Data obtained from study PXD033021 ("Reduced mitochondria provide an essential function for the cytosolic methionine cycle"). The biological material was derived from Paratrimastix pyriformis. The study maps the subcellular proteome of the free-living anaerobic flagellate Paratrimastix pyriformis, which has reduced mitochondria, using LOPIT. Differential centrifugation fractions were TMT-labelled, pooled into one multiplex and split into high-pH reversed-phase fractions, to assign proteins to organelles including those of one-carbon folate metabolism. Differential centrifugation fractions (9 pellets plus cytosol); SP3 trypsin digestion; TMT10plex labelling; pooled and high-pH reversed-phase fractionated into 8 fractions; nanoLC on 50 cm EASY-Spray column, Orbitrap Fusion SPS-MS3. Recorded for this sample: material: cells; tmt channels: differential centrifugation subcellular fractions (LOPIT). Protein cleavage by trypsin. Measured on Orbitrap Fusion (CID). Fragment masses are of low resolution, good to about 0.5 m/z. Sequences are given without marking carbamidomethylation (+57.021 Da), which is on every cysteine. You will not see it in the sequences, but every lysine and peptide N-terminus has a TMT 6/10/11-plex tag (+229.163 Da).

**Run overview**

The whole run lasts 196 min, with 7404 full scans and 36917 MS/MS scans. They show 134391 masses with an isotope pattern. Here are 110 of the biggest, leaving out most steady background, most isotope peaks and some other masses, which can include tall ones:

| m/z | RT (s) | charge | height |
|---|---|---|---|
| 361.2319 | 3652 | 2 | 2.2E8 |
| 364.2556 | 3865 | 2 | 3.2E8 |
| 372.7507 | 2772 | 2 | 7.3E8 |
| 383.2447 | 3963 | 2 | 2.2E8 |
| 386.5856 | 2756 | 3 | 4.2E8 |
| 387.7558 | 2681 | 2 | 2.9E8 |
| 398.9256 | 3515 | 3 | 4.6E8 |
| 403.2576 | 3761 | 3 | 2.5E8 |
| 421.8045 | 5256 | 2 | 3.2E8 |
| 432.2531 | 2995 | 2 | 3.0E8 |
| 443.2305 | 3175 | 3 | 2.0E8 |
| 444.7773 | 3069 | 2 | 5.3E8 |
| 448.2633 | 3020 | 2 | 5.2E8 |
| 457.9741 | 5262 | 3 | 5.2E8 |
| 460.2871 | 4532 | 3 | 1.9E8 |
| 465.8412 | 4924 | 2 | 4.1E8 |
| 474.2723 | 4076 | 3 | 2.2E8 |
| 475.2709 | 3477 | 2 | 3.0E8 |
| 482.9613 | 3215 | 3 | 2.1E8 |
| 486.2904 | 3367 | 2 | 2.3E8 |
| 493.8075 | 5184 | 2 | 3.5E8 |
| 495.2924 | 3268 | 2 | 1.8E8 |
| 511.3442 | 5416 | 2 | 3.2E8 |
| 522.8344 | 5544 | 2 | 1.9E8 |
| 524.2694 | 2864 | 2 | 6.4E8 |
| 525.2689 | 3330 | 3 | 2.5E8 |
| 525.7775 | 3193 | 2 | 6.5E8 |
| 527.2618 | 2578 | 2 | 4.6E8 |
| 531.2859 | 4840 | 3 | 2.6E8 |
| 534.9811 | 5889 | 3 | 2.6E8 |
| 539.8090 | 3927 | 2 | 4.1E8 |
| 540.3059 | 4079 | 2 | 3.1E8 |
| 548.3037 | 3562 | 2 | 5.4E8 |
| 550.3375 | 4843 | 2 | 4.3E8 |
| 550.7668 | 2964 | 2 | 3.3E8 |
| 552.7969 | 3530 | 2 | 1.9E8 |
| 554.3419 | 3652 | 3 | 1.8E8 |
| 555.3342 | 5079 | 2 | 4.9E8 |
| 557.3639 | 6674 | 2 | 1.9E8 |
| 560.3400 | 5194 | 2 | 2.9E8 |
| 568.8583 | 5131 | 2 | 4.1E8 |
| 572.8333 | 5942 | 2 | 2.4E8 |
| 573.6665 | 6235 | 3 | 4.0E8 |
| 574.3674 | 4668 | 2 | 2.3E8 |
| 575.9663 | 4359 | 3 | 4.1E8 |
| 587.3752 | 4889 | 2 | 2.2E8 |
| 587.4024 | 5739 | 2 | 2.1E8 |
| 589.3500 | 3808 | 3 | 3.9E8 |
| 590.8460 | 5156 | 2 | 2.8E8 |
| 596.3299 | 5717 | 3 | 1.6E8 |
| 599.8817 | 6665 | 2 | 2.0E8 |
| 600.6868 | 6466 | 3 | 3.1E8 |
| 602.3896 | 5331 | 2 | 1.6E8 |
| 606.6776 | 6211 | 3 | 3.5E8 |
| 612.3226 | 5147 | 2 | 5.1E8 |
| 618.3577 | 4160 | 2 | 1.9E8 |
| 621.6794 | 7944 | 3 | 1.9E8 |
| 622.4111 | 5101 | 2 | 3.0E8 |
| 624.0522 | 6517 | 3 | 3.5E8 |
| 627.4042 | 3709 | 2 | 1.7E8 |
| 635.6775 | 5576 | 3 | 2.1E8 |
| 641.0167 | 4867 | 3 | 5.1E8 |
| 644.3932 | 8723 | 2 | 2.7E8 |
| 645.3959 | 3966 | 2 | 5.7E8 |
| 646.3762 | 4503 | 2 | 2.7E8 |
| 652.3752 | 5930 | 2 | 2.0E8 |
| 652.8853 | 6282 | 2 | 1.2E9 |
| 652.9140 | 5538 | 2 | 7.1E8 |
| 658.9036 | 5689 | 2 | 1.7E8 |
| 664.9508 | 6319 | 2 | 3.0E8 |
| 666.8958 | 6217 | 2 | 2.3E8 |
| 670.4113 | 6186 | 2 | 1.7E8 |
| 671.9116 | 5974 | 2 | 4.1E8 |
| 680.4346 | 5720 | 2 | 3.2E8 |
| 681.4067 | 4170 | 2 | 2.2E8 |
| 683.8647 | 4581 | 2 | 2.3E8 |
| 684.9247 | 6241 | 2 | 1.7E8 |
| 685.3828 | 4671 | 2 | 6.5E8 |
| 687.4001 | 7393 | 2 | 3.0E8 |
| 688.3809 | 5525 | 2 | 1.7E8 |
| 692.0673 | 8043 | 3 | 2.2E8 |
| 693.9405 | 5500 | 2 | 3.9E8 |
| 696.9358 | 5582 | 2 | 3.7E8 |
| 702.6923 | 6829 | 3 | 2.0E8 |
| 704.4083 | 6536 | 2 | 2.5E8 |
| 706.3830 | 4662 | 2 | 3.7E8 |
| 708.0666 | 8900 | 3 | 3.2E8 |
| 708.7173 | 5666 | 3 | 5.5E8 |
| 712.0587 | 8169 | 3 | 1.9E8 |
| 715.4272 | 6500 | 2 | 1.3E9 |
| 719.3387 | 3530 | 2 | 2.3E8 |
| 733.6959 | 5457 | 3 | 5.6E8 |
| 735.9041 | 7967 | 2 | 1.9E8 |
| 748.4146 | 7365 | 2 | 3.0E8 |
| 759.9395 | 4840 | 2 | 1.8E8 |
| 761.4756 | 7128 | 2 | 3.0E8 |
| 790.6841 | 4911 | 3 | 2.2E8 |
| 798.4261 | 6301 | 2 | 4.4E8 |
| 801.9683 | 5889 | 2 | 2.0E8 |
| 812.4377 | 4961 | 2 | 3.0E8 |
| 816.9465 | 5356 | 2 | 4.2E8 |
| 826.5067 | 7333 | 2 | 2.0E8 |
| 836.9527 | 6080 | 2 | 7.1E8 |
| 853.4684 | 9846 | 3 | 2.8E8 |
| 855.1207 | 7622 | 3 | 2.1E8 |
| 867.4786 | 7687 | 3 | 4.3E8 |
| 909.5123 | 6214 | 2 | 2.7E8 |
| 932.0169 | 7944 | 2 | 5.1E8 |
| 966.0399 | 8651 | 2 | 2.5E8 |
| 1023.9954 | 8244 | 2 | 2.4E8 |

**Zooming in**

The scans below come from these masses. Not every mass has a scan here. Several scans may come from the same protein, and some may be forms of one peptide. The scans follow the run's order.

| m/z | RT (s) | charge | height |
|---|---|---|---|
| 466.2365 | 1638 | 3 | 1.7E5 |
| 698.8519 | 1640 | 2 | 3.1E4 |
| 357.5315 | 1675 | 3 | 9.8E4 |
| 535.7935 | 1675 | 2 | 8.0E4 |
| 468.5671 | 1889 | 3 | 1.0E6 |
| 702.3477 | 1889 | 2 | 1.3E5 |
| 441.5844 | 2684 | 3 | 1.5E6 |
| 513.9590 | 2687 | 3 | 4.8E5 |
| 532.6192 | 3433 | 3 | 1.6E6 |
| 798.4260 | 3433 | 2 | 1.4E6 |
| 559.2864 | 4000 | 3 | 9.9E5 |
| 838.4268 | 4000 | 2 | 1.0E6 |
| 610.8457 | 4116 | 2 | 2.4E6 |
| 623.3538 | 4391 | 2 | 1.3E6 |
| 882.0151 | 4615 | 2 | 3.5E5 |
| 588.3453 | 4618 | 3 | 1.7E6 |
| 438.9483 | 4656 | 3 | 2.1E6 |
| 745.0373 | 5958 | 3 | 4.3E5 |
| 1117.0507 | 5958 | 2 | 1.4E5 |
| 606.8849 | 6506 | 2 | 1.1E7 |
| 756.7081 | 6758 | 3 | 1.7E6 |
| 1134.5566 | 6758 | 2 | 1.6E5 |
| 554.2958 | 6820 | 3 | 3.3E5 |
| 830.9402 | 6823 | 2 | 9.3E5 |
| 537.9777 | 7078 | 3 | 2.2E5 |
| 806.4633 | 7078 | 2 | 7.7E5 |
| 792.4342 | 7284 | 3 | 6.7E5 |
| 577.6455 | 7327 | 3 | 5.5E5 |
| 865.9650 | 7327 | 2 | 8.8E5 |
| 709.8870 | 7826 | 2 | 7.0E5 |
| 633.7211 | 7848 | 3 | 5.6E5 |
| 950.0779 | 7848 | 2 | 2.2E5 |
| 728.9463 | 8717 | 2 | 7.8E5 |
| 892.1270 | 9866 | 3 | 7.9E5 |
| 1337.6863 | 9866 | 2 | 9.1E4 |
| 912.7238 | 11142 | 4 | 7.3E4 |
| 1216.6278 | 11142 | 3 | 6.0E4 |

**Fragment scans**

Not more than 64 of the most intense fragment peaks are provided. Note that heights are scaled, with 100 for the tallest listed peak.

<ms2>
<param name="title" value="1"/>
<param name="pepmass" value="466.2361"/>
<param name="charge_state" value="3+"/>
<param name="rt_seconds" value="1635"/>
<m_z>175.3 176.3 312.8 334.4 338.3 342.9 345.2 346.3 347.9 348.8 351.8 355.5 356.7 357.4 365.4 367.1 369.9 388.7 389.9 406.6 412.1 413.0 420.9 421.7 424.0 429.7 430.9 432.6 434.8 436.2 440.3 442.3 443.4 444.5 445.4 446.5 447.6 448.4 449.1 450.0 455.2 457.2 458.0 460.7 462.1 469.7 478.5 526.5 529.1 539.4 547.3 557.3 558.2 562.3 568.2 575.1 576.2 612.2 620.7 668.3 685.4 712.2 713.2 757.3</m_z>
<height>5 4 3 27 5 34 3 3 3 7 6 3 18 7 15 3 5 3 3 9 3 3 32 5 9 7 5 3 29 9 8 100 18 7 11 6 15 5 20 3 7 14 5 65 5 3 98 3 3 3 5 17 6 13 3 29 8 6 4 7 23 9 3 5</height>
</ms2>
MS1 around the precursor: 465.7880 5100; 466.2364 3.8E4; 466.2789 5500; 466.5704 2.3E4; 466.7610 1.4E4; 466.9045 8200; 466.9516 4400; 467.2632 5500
Peptide candidates:
  GCQHQDPAVR | 99%
From: Nucleolar pre-ribosomal-associated protein 1 (PAPYR_2787, A0ABQ8UR54)
Explained peaks: {"y4": 442.3, "b6++": 478.5, "precursor-H2O+++": 460.7, "y6++": 342.9, "b5++": 420.9, "b3": 575.1, "y6": 685.4, "b4++": 356.7, "y4 isotope": 443.4, "y5 or b3-H2O": 557.3, "b8++": 562.3, "b4": 712.2, "b3 isotope": 576.2, "b4 isotope": 713.2, "y3": 345.2}

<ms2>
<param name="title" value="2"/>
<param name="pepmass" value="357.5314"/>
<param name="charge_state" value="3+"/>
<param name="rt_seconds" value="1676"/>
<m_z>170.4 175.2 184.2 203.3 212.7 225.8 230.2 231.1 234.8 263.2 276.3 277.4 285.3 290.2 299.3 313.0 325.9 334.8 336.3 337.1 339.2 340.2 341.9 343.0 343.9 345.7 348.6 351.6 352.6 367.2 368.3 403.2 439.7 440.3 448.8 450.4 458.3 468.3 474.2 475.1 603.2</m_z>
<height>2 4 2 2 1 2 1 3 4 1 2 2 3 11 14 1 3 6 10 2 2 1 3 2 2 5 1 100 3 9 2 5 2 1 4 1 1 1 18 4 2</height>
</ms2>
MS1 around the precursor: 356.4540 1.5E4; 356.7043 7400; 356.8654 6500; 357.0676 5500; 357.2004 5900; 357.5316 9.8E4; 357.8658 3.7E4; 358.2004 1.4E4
Peptide candidates:
  HTEAIDR | 99%
From: Nucleolar pre-ribosomal-associated protein 1 (PAPYR_2787, A0ABQ8UR54)
Explained peaks: {"precursor-H2O+++": 351.6, "y4": 474.2, "b3++": 299.3, "y2": 290.2, "b1": 367.2, "b4++": 334.8, "y3": 403.2, "b6++": 448.8, "y1": 175.2, "y4 isotope": 475.1, "a1": 339.2, "y5": 603.2, "b1 isotope": 368.3}

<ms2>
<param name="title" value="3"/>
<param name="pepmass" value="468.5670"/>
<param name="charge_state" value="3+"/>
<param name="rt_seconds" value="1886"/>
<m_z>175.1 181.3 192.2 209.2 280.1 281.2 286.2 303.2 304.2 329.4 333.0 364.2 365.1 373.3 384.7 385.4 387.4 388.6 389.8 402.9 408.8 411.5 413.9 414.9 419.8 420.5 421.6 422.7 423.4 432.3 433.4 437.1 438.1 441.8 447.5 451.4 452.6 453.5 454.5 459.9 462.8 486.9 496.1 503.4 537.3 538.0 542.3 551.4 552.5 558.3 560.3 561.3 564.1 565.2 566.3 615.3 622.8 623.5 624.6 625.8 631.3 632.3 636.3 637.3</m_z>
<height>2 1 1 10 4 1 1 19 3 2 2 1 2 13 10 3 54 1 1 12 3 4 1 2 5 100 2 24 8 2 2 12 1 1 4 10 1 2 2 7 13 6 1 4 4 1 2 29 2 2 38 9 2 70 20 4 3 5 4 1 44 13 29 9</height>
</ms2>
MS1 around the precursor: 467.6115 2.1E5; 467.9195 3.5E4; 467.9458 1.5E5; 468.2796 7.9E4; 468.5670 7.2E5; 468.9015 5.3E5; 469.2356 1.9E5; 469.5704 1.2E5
Peptide candidates:
  GYDAHAGAEQR | 99%
From: Nucleolar pre-ribosomal-associated protein 1 (PAPYR_2787, A0ABQ8UR54)
Explained peaks: {"y8++": 420.5, "b3": 565.2, "b5++": 387.4, "y6": 631.3, "y5": 560.3, "b4": 636.3, "b9++": 551.4, "b6++": 422.7, "b3 isotope": 566.3, "y2": 303.2, "precursor-H2O+++": 462.8, "y6 isotope": 632.3, "y10+++": 373.3, "y7++": 384.7, "b7++": 451.4, "b4 isotope": 637.3, "y5 isotope": 561.3, "b8++": 486.9, "b10++": 615.3, "a3": 537.3, "y4": 503.4}

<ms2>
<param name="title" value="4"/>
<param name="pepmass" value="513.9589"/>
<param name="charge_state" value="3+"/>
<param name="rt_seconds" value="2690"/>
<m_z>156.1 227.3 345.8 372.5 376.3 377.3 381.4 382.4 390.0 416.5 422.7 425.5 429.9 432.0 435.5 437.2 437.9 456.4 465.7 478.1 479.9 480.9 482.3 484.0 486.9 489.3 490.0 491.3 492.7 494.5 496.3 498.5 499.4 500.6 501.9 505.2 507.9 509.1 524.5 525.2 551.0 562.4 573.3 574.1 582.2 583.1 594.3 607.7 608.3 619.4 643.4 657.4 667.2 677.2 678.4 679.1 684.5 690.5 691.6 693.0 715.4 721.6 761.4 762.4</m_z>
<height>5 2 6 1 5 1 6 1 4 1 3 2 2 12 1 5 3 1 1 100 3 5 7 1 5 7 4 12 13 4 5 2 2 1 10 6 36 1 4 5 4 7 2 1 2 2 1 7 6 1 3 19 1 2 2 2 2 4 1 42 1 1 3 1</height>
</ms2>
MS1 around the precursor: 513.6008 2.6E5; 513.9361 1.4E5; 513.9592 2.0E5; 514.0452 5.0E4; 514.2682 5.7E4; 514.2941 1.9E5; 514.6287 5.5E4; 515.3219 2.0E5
Peptide candidates: unknown

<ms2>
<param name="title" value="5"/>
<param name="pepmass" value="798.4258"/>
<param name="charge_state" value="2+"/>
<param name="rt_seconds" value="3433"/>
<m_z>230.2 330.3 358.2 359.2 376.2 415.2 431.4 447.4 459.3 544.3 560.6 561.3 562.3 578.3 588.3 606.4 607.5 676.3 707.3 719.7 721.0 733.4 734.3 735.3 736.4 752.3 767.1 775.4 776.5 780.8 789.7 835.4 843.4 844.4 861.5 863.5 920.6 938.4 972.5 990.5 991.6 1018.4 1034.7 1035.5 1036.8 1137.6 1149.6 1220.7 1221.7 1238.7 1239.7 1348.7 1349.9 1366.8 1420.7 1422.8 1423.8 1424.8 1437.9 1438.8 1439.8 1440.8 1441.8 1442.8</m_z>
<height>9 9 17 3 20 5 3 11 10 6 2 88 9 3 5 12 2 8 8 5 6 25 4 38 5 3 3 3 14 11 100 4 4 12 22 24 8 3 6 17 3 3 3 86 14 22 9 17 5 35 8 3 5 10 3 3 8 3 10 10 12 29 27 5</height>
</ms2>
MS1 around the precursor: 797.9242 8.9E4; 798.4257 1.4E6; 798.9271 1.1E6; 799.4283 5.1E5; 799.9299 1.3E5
Peptide candidates:
  QTFEQGDNAK | 99%
From: Tryptophanase (PAPYR_1484, A0ABQ8UYJ3)
Explained peaks: {"precursor-H2O++": 789.7, "y3": 561.3, "b7": 1035.5, "b4": 735.3, "y9": 1238.7, "y5": 733.4, "b5": 863.5, "y6": 861.5, "y8": 1137.6, "y1": 376.2, "b1": 358.2, "b9": 1220.7, "y7": 990.5, "y6-NH3": 844.4, "b3": 606.4, "y2": 447.4, "b2": 459.3, "b8": 1149.6, "y3 isotope": 562.3, "a1": 330.3, "a4": 707.3, "y9 isotope": 1239.7, "y4": 676.3, "b6": 920.6, "y7-H2O": 972.5, "y3-NH3": 544.3, "b3-H2O": 588.3, "b4 isotope": 736.4, "y6-H2O": 843.4, "y5 isotope": 734.3, "a5": 835.4, "a3": 578.3, "b7-NH3": 1018.4, "y7 isotope": 991.6, "b3 isotope": 607.5}

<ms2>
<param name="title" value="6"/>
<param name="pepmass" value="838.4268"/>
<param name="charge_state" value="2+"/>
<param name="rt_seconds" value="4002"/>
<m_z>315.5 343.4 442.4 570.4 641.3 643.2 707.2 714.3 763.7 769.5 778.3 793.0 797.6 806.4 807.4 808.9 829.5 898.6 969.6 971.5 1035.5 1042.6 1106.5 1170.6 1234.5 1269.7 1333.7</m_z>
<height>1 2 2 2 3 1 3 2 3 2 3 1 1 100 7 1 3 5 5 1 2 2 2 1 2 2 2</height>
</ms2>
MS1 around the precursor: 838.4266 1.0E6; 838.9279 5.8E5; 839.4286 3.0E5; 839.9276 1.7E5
Peptide candidates:
  IVQAGAEAPCAM[Oxidation]GR | 99%
From: Nitroreductase domain-containing protein (PAPYR_6987, A0ABQ8UE01)
Explained peaks: {"b7": 898.6, "b8": 969.6, "y7": 778.3, "precursor-H2O++": 829.5, "b4": 641.3, "y6": 707.2, "b1": 343.4, "b2": 442.4, "b3": 570.4, "y12": 1234.5, "a11": 1269.7, "y13": 1333.7, "y11": 1106.5, "y10": 1035.5, "b6": 769.5}

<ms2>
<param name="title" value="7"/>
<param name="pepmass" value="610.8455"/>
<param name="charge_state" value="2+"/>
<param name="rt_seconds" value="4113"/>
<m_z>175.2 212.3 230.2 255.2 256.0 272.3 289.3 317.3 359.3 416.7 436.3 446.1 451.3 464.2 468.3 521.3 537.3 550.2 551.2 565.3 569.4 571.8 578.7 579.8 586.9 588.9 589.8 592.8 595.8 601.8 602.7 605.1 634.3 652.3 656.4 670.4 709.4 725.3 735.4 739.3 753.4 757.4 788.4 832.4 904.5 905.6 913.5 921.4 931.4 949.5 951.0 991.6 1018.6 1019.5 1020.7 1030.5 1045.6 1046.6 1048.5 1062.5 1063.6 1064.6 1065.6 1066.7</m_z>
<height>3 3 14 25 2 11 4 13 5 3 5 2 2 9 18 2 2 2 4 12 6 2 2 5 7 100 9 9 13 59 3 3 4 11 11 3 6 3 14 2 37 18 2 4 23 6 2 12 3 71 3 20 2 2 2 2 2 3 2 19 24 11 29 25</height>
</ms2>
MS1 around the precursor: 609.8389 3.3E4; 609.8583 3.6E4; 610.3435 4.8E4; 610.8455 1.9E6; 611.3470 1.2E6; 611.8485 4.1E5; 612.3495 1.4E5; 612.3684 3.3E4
Peptide candidates:
  SFTSTPVPR | 99%
From: Nitroreductase domain-containing protein (PAPYR_6987, A0ABQ8UE01)
Explained peaks: {"b7": 949.5, "precursor-H2O++": 601.8, "b5": 753.4, "y2-NH3": 255.2, "y8": 904.5, "y4": 468.3, "y7": 757.4, "b5-H2O": 735.4, "b1": 317.3, "b3": 565.3, "y6": 656.4, "y2": 272.3, "b4": 652.3, "b2": 464.2, "y5": 569.4, "y8 isotope": 905.6, "a2": 436.3, "b4-H2O": 634.3, "y5-H2O": 551.2, "a1": 289.3, "b6-H2O": 832.4, "a5": 725.3, "y1": 175.2, "b7-H2O": 931.4, "b8": 1046.6, "y4-NH3": 451.3, "a3": 537.3}

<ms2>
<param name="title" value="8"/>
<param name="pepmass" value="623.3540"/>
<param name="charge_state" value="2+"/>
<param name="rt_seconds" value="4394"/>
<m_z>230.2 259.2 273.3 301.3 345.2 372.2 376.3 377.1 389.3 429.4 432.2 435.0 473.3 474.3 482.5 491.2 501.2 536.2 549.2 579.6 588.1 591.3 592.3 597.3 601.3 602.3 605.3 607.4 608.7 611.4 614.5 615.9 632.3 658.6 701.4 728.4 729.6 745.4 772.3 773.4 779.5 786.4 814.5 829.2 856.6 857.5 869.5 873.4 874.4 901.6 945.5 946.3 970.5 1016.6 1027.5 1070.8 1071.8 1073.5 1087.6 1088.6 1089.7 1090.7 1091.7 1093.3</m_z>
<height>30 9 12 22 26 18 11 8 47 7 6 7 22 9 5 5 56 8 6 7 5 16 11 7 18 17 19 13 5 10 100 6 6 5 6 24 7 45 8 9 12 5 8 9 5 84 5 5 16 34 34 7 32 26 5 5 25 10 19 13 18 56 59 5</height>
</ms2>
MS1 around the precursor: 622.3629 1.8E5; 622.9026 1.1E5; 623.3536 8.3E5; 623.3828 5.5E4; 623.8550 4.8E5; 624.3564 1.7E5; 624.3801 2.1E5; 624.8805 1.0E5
Peptide candidates:
  AAEINELTR | 99%
From: RNase P protein subunit (PAPYR_6446, A0ABQ8UKT8)
Explained peaks: {"precursor-H2O++": 614.5, "b6": 857.5, "b3": 501.2, "y3": 389.3, "y6": 745.4, "y8": 945.5, "b7": 970.5, "b5": 728.4, "a3": 473.3, "b1": 301.3, "b2": 372.2, "y7": 874.4, "a1": 273.3, "y2-NH3": 259.2, "y8 isotope": 946.3, "y5": 632.3, "y7-H2O": 856.6}

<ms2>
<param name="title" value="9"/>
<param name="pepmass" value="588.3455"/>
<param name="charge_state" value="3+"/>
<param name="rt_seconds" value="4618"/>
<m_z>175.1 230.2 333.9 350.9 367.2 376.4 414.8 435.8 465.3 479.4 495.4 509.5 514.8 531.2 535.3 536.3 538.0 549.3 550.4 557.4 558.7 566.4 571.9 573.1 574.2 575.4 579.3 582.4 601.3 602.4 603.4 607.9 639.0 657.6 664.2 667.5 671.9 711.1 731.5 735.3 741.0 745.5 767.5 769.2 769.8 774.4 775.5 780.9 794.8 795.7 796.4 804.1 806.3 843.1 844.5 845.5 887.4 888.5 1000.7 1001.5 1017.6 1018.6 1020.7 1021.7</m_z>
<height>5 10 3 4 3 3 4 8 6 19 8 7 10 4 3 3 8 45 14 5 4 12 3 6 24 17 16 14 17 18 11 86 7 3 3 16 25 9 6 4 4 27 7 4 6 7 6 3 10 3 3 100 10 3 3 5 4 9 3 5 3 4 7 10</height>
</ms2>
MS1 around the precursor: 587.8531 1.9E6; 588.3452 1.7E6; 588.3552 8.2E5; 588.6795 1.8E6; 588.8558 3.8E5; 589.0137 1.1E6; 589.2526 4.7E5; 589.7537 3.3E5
Peptide candidates:
  LKQEAADQFVR | 99%
From: Glutamate--cysteine ligase (PAPYR_11496, A0ABQ8U3N8)
Explained peaks: {"b7++": 607.9, "y4": 549.3, "b9++": 745.5, "b8++": 671.9, "b4++": 479.4, "precursor-H2O+++": 582.4, "b10++": 794.8, "y7": 806.3, "b5++": 514.8, "y10++": 711.1, "y1": 175.1, "y6": 735.3, "y5": 664.2}

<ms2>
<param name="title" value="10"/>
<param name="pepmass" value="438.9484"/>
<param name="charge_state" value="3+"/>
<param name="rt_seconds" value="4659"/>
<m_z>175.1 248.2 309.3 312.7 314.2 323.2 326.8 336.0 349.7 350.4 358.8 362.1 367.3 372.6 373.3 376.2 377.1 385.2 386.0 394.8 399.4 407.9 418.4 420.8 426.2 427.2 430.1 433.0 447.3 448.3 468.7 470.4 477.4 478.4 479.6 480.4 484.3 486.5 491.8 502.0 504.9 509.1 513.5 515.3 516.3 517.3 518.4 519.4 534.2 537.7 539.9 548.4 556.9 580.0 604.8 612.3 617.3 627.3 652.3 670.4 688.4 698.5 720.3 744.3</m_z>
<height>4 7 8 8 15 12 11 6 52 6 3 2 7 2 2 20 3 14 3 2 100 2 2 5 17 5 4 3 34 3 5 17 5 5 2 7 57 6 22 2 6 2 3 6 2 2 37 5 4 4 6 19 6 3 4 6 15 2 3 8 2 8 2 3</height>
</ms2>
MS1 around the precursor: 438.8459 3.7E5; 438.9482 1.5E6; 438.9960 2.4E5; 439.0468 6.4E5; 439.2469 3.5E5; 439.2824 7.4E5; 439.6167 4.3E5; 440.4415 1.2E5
Peptide candidates:
  IHFAVAAK | 99%
From: Intraflagellar transport protein 57 (PAPYR_6447, A0ABQ8UKD1)
Explained peaks: {"b5++": 399.4, "b4++": 349.7, "y3": 518.4, "y2": 447.3, "y1": 376.2, "b7++": 470.4, "y4": 617.3, "b3++": 314.2, "b4": 698.5, "y4++": 309.3, "b2": 480.4, "y3 isotope": 519.4, "y2 isotope": 448.3, "y1 isotope": 377.1, "y6++": 418.4}

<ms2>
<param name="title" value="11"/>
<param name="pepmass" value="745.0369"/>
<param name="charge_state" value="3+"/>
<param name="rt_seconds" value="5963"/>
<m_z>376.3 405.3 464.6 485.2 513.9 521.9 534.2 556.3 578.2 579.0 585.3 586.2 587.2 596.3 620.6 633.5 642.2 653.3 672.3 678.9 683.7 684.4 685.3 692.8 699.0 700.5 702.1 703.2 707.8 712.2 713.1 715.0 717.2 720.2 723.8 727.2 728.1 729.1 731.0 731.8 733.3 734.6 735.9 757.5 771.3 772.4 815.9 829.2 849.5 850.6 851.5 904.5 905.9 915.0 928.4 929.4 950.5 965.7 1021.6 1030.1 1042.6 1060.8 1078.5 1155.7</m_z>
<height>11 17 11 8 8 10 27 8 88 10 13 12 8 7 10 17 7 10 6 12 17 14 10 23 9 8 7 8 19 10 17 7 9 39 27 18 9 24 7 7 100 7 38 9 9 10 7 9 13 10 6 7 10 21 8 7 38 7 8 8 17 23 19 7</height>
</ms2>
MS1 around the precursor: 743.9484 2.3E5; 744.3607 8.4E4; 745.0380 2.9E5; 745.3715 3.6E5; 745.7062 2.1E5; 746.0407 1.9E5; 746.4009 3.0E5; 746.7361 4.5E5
Peptide candidates:
  ALAAENENLQTEWETER | 99%
From: Kinesin-like protein (PAPYR_5627, A0ABQ8UHD6)
Explained peaks: {"b9++": 578.2, "y5": 720.2, "y7": 950.5, "y4": 534.2, "b11++": 692.8, "b14++": 915.0, "y8": 1078.5, "b10-H2O++": 633.5, "y3": 405.3, "b8": 1042.6, "y6": 849.5, "b8++": 521.9, "y10++": 653.3, "b12++": 757.5, "b16++": 1030.1, "b7": 928.4, "b4": 556.3, "b9": 1155.7, "y9++": 596.3, "b15++": 965.7}

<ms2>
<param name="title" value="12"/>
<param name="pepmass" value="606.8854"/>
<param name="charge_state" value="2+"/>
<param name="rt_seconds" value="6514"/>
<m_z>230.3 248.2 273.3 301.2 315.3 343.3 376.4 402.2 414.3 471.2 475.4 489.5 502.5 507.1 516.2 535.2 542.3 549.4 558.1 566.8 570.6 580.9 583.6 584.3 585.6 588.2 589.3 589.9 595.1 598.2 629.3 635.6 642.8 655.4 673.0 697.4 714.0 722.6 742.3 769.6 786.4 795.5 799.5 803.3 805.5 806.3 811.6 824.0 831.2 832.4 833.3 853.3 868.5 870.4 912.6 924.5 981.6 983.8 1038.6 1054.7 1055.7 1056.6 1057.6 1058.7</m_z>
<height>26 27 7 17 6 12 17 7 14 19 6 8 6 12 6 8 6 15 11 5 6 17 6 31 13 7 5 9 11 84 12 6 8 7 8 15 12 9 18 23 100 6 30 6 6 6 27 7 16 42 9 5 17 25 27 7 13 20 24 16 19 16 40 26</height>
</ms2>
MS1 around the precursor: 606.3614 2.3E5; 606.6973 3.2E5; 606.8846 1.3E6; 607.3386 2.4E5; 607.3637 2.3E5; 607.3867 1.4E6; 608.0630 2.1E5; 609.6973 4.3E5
Peptide candidates:
  LQALNVLGR | 95%
From: Nucleolar pre-ribosomal-associated protein 1 (PAPYR_2787, A0ABQ8UR54)
Explained peaks: {"precursor-H2O++": 598.2, "y8": 870.4, "b8": 1038.6, "b2": 471.2, "y7": 742.3, "b6": 868.5, "b7": 981.6, "b1": 343.3, "b4": 655.4, "b3": 542.3, "a1": 315.3, "y8-NH3": 853.3}

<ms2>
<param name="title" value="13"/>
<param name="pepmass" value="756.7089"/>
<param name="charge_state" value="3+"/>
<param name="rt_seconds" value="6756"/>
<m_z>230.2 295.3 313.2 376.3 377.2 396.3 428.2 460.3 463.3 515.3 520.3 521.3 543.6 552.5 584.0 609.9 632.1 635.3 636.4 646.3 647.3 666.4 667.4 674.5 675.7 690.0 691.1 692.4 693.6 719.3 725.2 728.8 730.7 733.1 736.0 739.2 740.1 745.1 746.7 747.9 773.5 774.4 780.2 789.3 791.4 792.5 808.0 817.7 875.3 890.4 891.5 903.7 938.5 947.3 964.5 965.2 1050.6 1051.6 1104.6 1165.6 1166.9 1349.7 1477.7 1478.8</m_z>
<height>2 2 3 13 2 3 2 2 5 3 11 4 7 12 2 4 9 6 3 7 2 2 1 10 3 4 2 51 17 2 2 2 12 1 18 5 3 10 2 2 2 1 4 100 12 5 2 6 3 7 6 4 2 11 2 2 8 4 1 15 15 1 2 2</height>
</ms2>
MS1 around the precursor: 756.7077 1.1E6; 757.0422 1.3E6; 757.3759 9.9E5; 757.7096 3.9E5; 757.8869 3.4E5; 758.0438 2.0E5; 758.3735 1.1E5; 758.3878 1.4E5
Peptide candidates:
  VGEMLMCDPSQVGDGSK | 99%
From: Pregnancy-associated plasma protein A (PAPYR_7678, A0ABQ8UCF1)
Explained peaks: {"b12++": 789.3, "y5": 692.4, "b8": 1165.6, "y1": 376.3, "y9++": 552.5, "b11-H2O++ or b11-NH3++": 730.7, "y6": 791.4, "b16++": 947.3, "y3": 520.3, "b9++": 632.1, "b7": 1050.6, "b6": 890.4, "b4": 646.3, "y4": 635.3, "y2": 463.3, "y6 isotope": 792.5, "b11++": 739.2, "y10++": 609.9, "b7 isotope": 1051.6, "y3 isotope": 521.3, "y11++": 690.0, "b3": 515.3, "y4 isotope": 636.4, "y6++": 396.3, "b4 isotope": 647.3, "b10-H2O++": 666.4, "y6-H2O": 773.5, "y1 isotope": 377.2, "b11 isotope": 1478.8, "b11": 1477.7, "y6-H2O isotope": 774.4}

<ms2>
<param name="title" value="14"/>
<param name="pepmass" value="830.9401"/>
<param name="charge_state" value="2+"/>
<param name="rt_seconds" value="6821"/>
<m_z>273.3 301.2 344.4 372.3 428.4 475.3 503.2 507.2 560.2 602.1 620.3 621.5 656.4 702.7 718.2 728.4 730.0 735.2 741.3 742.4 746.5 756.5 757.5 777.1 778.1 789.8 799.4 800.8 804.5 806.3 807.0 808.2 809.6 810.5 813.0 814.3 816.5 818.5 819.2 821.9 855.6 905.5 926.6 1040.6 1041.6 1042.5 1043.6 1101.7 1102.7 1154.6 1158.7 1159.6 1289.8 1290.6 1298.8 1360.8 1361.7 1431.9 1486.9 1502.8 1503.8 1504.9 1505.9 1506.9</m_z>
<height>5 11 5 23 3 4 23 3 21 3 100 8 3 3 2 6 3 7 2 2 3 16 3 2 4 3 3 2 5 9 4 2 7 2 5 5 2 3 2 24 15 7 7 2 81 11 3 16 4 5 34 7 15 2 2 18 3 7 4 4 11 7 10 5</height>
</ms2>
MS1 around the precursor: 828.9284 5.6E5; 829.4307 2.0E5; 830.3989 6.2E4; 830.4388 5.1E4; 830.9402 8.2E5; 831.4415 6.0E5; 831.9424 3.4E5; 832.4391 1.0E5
Peptide candidates:
  AAMGPVVADLGSMGR | 99%
From: Intraflagellar transport protein 57 (PAPYR_6447, A0ABQ8UKD1)
Explained peaks: {"y6": 620.3, "b9": 1041.6, "y12": 1158.7, "precursor-H2O++": 821.9, "b2": 372.3, "b3": 503.2, "b4": 560.2, "y14": 1360.8, "y11": 1101.7, "b6": 756.5, "b7": 855.6, "y13": 1289.8, "b9 isotope": 1042.5, "b1": 301.2, "y8": 806.3, "y12 isotope": 1159.6, "y9": 905.5, "b8": 926.6, "a6": 728.4, "a2": 344.4, "b10": 1154.6, "a1": 273.3, "y11 isotope": 1102.7, "a3": 475.3, "b14": 1486.9, "y5": 507.2, "b6 isotope": 757.5, "y14 isotope": 1361.7, "y13 isotope": 1290.6, "b12": 1298.8}

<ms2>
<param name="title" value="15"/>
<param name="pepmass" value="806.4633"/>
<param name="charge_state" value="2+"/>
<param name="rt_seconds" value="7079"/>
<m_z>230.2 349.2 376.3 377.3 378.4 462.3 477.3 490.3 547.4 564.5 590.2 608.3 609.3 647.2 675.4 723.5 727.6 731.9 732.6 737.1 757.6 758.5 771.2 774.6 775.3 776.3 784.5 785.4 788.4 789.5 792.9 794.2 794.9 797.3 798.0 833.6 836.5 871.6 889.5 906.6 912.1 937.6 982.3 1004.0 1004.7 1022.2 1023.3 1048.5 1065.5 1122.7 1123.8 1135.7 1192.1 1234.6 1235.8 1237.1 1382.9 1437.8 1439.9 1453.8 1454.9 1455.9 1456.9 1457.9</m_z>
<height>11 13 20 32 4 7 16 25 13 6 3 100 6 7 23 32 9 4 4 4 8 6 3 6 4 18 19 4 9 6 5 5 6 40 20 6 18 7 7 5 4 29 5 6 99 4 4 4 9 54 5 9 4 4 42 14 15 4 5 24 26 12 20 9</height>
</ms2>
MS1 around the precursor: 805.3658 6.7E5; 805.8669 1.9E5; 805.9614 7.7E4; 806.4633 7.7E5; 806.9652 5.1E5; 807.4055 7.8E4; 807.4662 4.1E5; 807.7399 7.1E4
Peptide candidates:
  FLGQTLDMTK | 99%
From: Cytochrome b5 domain-containing protein 1 (PAPYR_8714, A0ABQ8UER9)
Explained peaks: {"y3": 608.3, "b7": 1004.7, "y8": 1122.7, "y9": 1235.8, "precursor-H2O++": 797.3, "b1": 377.3, "y4": 723.5, "y6": 937.6, "b2": 490.3, "b4": 675.4, "y1": 376.3, "y5": 836.5, "y2": 477.3, "a1": 349.2, "b3": 547.4, "b8": 1135.7, "y7": 1065.5, "b6-H2O": 871.6, "a2": 462.3, "b6": 889.5, "y3 isotope": 609.3, "y8 isotope": 1123.8, "y7-NH3": 1048.5, "b1 isotope": 378.4}

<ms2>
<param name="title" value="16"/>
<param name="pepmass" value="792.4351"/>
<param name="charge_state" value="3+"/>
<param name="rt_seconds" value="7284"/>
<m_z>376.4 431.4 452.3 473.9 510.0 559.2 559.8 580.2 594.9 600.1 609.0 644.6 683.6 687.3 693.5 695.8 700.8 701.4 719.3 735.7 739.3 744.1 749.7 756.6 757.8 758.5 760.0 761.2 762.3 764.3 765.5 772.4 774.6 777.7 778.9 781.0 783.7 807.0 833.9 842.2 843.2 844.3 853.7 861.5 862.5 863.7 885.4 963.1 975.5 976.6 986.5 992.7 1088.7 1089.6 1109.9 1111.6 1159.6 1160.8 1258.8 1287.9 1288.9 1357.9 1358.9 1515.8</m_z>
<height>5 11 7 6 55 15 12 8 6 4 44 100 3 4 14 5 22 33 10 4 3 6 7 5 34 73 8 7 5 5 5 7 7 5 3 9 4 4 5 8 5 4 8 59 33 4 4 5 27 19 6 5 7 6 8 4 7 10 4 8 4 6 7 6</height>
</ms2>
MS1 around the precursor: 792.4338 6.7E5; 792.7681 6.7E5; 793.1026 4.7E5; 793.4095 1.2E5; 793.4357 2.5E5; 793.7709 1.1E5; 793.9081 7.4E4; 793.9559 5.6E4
Peptide candidates:
  LRPFCDVVALNPALQGGYR | 99%
From: Uncharacterized protein (PAPYR_12278, A0ABQ8U255)
Explained peaks: {"b9++": 644.6, "y8": 861.5, "b6++": 510.0, "b8++": 609.0, "b11++": 757.8, "y8 isotope": 862.5, "y9": 975.5, "b10++": 700.8, "y9 isotope": 976.6, "b7++": 559.2, "y6": 693.5, "y8++": 431.4, "b13++": 842.2, "b9": 1287.9, "y4": 452.3, "y11": 1159.6, "y10": 1088.7, "y13 isotope": 1358.9, "y13": 1357.9, "y10 isotope": 1089.6, "y7": 764.3, "y12": 1258.8, "b5-H2O": 885.4, "b9 isotope": 1288.9}

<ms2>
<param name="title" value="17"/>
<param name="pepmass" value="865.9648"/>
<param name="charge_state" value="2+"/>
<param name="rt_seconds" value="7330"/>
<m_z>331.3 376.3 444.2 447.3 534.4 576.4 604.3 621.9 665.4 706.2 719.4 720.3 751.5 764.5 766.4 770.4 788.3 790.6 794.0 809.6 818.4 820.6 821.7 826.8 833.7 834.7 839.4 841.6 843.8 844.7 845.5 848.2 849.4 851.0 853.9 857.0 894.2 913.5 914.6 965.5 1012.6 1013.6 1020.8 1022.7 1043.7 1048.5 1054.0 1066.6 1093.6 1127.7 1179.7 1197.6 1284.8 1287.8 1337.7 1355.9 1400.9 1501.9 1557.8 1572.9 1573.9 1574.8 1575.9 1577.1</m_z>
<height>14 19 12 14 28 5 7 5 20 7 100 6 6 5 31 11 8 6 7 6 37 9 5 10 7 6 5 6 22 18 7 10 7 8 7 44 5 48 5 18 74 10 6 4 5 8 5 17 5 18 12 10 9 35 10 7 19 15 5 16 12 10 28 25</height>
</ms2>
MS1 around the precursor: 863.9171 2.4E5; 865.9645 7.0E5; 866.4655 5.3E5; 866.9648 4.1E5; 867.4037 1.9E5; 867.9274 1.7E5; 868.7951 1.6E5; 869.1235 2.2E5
Peptide candidates:
  TLCDVFTMSAK | 99%
From: Tryptophanase (PAPYR_1484, A0ABQ8UYJ3)
Explained peaks: {"b4": 719.4, "y7": 1012.6, "y6": 913.5, "precursor-H2O++": 857.0, "b5": 818.4, "y9": 1287.8, "y5": 766.4, "y3": 534.4, "y4": 665.4, "y1": 376.3, "y10": 1400.9, "b6": 965.5, "y8": 1127.7, "b7": 1066.6, "y2": 447.3, "b1": 331.3, "b2": 444.2, "b8-H2O": 1179.7, "b10-H2O": 1337.7, "y7 isotope": 1013.6, "b8": 1197.6, "b9": 1284.8, "b7-H2O": 1048.5, "b3": 604.3, "b10": 1355.9, "b4 isotope": 720.3, "a3": 576.4, "y6 isotope": 914.6}

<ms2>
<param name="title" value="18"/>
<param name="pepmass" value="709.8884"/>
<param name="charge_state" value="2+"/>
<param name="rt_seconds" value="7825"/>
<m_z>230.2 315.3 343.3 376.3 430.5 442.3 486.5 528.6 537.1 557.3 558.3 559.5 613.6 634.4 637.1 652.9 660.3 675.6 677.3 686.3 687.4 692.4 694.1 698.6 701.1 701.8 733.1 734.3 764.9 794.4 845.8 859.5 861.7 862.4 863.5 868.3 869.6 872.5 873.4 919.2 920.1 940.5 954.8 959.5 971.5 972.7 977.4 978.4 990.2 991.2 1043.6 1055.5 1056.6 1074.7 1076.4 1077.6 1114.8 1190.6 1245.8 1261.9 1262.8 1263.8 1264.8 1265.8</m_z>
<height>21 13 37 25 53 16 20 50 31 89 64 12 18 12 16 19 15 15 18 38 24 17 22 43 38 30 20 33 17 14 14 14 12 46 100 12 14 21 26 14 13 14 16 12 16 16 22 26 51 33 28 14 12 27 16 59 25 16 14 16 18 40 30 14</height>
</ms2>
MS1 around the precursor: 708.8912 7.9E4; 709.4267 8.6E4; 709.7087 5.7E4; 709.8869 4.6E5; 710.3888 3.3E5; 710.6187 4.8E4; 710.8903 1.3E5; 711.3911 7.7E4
Peptide candidates:
  LVDEWVAAMR | 99%
From: Cytochrome b5 domain-containing protein 1 (PAPYR_8714, A0ABQ8UER9)
Explained peaks: {"b3": 557.3, "y7": 862.4, "precursor-H2O++": 701.1, "b4": 686.3, "b1": 343.3, "y8": 977.4, "b5": 872.5, "b2": 442.3, "y9": 1076.4, "b6": 971.5, "a1": 315.3}

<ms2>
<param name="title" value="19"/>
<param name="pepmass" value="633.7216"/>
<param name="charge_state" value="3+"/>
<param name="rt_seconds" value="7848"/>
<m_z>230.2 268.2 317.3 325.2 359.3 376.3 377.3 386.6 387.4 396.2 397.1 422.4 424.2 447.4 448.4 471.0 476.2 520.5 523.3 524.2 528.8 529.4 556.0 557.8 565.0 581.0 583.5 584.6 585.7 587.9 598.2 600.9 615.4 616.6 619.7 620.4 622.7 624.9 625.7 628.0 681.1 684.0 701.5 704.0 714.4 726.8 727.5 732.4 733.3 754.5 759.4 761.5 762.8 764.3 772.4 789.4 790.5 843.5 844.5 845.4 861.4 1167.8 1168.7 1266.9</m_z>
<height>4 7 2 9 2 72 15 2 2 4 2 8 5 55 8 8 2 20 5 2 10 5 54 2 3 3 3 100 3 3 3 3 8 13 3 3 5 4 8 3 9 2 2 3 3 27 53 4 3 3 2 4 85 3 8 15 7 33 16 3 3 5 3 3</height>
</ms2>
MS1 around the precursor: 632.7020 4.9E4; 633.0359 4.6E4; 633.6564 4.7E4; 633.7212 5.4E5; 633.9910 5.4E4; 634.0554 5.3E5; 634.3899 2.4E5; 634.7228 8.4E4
Peptide candidates:
  LTGSLAAPVAGVWAK | 99%
From: Nucleolar pre-ribosomal-associated protein 1 (PAPYR_2787, A0ABQ8UR54)
Explained peaks: {"b11++": 584.6, "b14++": 762.8, "y1": 376.3, "y2": 447.4, "b10++": 556.0, "b7": 843.5, "b13++": 726.8, "b9++": 520.5, "b7 isotope": 844.5, "y5": 789.4, "y1 isotope": 377.3, "y8++": 528.8, "b7++": 422.4, "y3-H2O": 615.4, "b8++": 471.0, "b6": 772.4, "y2 isotope": 448.4, "y5 isotope": 790.5, "b11": 1167.8, "b12-H2O++": 624.9, "y4": 732.4, "b11 isotope": 1168.7, "b6-H2O": 754.5, "y4-H2O": 714.4, "b5": 701.5, "y3++": 317.3, "y1-NH3": 359.3}

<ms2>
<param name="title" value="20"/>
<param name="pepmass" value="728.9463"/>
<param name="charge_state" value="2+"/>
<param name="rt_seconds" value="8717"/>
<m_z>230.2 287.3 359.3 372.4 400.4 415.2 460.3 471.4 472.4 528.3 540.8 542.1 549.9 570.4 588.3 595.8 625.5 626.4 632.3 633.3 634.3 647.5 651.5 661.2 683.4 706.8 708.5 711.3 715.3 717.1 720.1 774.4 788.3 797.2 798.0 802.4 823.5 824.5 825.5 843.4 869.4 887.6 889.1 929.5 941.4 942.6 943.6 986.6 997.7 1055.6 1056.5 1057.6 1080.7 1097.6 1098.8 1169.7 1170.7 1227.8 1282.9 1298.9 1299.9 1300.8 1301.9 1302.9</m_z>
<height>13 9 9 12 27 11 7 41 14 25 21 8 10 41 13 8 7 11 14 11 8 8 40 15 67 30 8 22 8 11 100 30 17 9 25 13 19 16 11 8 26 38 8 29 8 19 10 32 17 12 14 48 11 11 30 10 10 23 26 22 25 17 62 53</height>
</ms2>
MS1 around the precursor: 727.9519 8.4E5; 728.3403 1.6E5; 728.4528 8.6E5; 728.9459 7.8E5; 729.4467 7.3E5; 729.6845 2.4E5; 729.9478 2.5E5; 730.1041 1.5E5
Peptide candidates:
  GLAVLWQTLAR | 99%
From: Nucleolar pre-ribosomal-associated protein 1 (PAPYR_2787, A0ABQ8UR54)
Explained peaks: {"precursor-H2O++": 720.1, "b5": 683.4, "y9": 1057.6, "b4": 570.4, "b3": 471.4, "y7": 887.6, "y8": 986.6, "b8": 1098.8, "y6": 774.4, "b2": 400.4, "b6 or y7-H2O": 869.4, "b10": 1282.9, "b7": 997.7, "b3 isotope": 472.4, "y5": 588.3, "a2": 372.4, "b8-H2O": 1080.7, "y3": 359.3, "b1": 287.3, "y4": 460.3}

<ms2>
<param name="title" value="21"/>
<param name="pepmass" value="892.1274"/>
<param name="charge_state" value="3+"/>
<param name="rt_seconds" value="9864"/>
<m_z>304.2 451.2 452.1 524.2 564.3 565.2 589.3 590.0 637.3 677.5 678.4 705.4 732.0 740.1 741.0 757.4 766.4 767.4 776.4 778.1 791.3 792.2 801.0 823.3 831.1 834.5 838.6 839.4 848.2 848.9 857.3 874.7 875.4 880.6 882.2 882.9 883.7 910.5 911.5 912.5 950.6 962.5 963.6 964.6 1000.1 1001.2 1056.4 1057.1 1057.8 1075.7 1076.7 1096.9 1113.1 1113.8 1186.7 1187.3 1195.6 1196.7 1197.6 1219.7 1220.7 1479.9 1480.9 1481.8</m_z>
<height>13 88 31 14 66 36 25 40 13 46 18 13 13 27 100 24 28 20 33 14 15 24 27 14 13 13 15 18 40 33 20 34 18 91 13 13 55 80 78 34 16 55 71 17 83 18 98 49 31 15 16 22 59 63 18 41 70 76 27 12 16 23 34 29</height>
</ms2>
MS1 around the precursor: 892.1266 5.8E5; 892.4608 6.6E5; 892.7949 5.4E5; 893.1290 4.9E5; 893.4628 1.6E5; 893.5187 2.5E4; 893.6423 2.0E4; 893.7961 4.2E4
Peptide candidates:
  YMLEGSPSTPYGSLADVILFER | 99%
From: Glutamate--cysteine ligase (PAPYR_11496, A0ABQ8U3N8)
Explained peaks: {"b18++": 1056.4, "y3": 451.2, "b6": 910.5, "b9": 1195.6, "y4": 564.3, "y8": 962.5, "y5": 677.5, "b14-H2O++": 848.2, "y6": 776.4, "y3 isotope": 452.1, "b4": 766.4, "b12++": 757.4, "y13": 1479.9, "b14++": 857.3, "y5 isotope": 678.4, "y14++ or b13-H2O++": 791.3, "y9": 1075.7, "b2": 524.2, "b5": 823.3, "y15++": 834.5, "y2": 304.2, "b3": 637.3, "y16++": 882.9, "y11": 1219.7}

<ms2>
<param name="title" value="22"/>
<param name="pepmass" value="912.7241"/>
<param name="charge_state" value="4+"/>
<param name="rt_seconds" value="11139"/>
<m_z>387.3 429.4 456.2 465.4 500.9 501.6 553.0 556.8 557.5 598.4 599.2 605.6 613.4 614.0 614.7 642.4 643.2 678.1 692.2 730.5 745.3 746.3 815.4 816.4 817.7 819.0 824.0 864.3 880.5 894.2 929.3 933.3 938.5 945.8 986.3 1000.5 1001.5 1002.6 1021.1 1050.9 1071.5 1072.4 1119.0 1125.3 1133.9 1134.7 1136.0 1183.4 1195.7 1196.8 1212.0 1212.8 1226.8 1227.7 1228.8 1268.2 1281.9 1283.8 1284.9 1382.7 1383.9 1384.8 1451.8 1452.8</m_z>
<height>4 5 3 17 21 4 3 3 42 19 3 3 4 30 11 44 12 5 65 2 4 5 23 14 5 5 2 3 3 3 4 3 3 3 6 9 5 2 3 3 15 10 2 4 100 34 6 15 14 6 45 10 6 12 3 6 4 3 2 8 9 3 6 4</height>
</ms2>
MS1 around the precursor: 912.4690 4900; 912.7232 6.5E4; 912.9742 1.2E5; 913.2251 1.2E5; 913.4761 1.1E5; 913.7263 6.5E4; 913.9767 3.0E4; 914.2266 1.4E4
Peptide candidates:
  LSADELAALLGVPQPTSGTCLEPLGLPTDDPDR | 90%
From: RNase P protein subunit (PAPYR_6446, A0ABQ8UKT8)
Explained peaks: {"y21++": 1133.9, "b12++": 692.2, "y23++": 1212.0, "b11++": 642.4, "b9++": 557.5, "b10++": 614.0, "y7": 815.4, "b4-H2O or y11++": 598.4, "y22++": 1183.4, "y11": 1195.7, "y7 isotope": 816.4, "b8": 1000.5, "b12": 1382.7, "y11 isotope": 1196.8, "b10": 1226.8, "y24++": 1268.2, "b8 isotope": 1001.5, "y3": 387.3, "b5": 745.3, "b11": 1283.8, "y19++": 1021.1, "b11 isotope": 1284.9}

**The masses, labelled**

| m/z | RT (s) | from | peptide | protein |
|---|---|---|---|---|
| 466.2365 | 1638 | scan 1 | GCQHQDPAVR | Nucleolar pre-ribosomal-associated protein 1 (A0ABQ8UR54) |
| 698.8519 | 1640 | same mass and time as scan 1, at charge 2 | GCQHQDPAVR | Nucleolar pre-ribosomal-associated protein 1 (A0ABQ8UR54) |
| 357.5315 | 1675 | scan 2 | HTEAIDR | Nucleolar pre-ribosomal-associated protein 1 (A0ABQ8UR54) |
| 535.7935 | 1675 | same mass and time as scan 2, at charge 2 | HTEAIDR | Nucleolar pre-ribosomal-associated protein 1 (A0ABQ8UR54) |
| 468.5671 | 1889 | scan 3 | GYDAHAGAEQR | Nucleolar pre-ribosomal-associated protein 1 (A0ABQ8UR54) |
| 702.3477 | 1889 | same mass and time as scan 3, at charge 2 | GYDAHAGAEQR | Nucleolar pre-ribosomal-associated protein 1 (A0ABQ8UR54) |
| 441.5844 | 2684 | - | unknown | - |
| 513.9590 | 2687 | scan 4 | unknown | - |
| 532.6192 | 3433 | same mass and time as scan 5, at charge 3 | QTFEQGDNAK | Tryptophanase (A0ABQ8UYJ3) |
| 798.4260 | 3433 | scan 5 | QTFEQGDNAK | Tryptophanase (A0ABQ8UYJ3) |
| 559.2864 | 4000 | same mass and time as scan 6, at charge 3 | IVQAGAEAPCAM[Oxidation]GR | Nitroreductase domain-containing protein (A0ABQ8UE01) |
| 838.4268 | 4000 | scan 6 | IVQAGAEAPCAM[Oxidation]GR | Nitroreductase domain-containing protein (A0ABQ8UE01) |
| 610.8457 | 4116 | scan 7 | SFTSTPVPR | Nitroreductase domain-containing protein (A0ABQ8UE01) |
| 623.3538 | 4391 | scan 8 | AAEINELTR | RNase P protein subunit (A0ABQ8UKT8) |
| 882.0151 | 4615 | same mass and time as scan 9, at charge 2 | LKQEAADQFVR | Glutamate--cysteine ligase (A0ABQ8U3N8) |
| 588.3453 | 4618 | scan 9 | LKQEAADQFVR | Glutamate--cysteine ligase (A0ABQ8U3N8) |
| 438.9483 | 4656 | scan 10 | IHFAVAAK | Intraflagellar transport protein 57 (A0ABQ8UKD1) |
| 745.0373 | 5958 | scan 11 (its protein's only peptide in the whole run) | ALAAENENLQTEWETER | Kinesin-like protein (A0ABQ8UHD6) (rests on one peptide) |
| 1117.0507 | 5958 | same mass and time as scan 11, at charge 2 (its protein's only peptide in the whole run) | ALAAENENLQTEWETER | Kinesin-like protein (A0ABQ8UHD6) (rests on one peptide) |
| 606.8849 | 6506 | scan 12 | LQALNVLGR | Nucleolar pre-ribosomal-associated protein 1 (A0ABQ8UR54) |
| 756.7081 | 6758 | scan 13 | VGEMLMCDPSQVGDGSK | Pregnancy-associated plasma protein A (A0ABQ8UCF1) |
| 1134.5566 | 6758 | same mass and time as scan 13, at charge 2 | VGEMLMCDPSQVGDGSK | Pregnancy-associated plasma protein A (A0ABQ8UCF1) |
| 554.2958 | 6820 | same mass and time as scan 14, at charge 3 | AAMGPVVADLGSMGR | Intraflagellar transport protein 57 (A0ABQ8UKD1) |
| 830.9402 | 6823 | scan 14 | AAMGPVVADLGSMGR | Intraflagellar transport protein 57 (A0ABQ8UKD1) |
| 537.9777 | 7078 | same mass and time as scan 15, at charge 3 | FLGQTLDMTK | Cytochrome b5 domain-containing protein 1 (A0ABQ8UER9) |
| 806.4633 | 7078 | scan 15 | FLGQTLDMTK | Cytochrome b5 domain-containing protein 1 (A0ABQ8UER9) |
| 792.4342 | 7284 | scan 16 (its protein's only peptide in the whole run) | LRPFCDVVALNPALQGGYR | Uncharacterized protein (A0ABQ8U255) (rests on one peptide) |
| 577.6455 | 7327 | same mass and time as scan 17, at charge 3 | TLCDVFTMSAK | Tryptophanase (A0ABQ8UYJ3) |
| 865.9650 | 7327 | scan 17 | TLCDVFTMSAK | Tryptophanase (A0ABQ8UYJ3) |
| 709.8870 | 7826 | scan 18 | LVDEWVAAMR | Cytochrome b5 domain-containing protein 1 (A0ABQ8UER9) |
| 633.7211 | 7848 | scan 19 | LTGSLAAPVAGVWAK | Nucleolar pre-ribosomal-associated protein 1 (A0ABQ8UR54) |
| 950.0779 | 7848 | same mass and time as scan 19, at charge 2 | LTGSLAAPVAGVWAK | Nucleolar pre-ribosomal-associated protein 1 (A0ABQ8UR54) |
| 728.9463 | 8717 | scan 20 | GLAVLWQTLAR | Nucleolar pre-ribosomal-associated protein 1 (A0ABQ8UR54) |
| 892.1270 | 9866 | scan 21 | YMLEGSPSTPYGSLADVILFER | Glutamate--cysteine ligase (A0ABQ8U3N8) |
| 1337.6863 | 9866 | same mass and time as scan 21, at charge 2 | YMLEGSPSTPYGSLADVILFER | Glutamate--cysteine ligase (A0ABQ8U3N8) |
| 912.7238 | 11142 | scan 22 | LSADELAALLGVPQPTSGTCLEPLGLPTDDPDR | RNase P protein subunit (A0ABQ8UKT8) |
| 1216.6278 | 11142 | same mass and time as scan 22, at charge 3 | LSADELAALLGVPQPTSGTCLEPLGLPTDDPDR | RNase P protein subunit (A0ABQ8UKT8) |

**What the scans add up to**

- Scans 1, 2, 3, 12, 19 and 20: 6 peptides of Nucleolar pre-ribosomal-associated protein 1 (PAPYR_2787, A0ABQ8UR54). These scans cover residues 182-191, 1388-1394, 1598-1606, 1611-1621, 1804-1818 and 1843-1853 of its 2283 residues.
- Scans 5 and 17: 2 peptides of Tryptophanase (PAPYR_1484, A0ABQ8UYJ3). These scans cover residues 97-106 and 315-325 of its 558 residues.
- Scans 6 and 7: 2 peptides of Nitroreductase domain-containing protein (PAPYR_6987, A0ABQ8UE01). These scans cover residues 16-24 and 30-43 of its 162 residues.
- Scans 8 and 22: 2 peptides of RNase P protein subunit (PAPYR_6446, A0ABQ8UKT8). These scans cover residues 19-27 and 638-670 of its 1262 residues.
- Scans 9 and 21: 2 peptides of Glutamate--cysteine ligase (PAPYR_11496, A0ABQ8U3N8). These scans cover residues 23-33 and 96-117 of its 614 residues.
- Scans 10 and 14: 2 peptides of Intraflagellar transport protein 57 (PAPYR_6447, A0ABQ8UKD1). These scans cover residues 104-111 and 335-349 of its 569 residues.
- Scans 15 and 18: 2 peptides of Cytochrome b5 domain-containing protein 1 (PAPYR_8714, A0ABQ8UER9). These scans cover residues 214-223 and 558-567 of its 606 residues.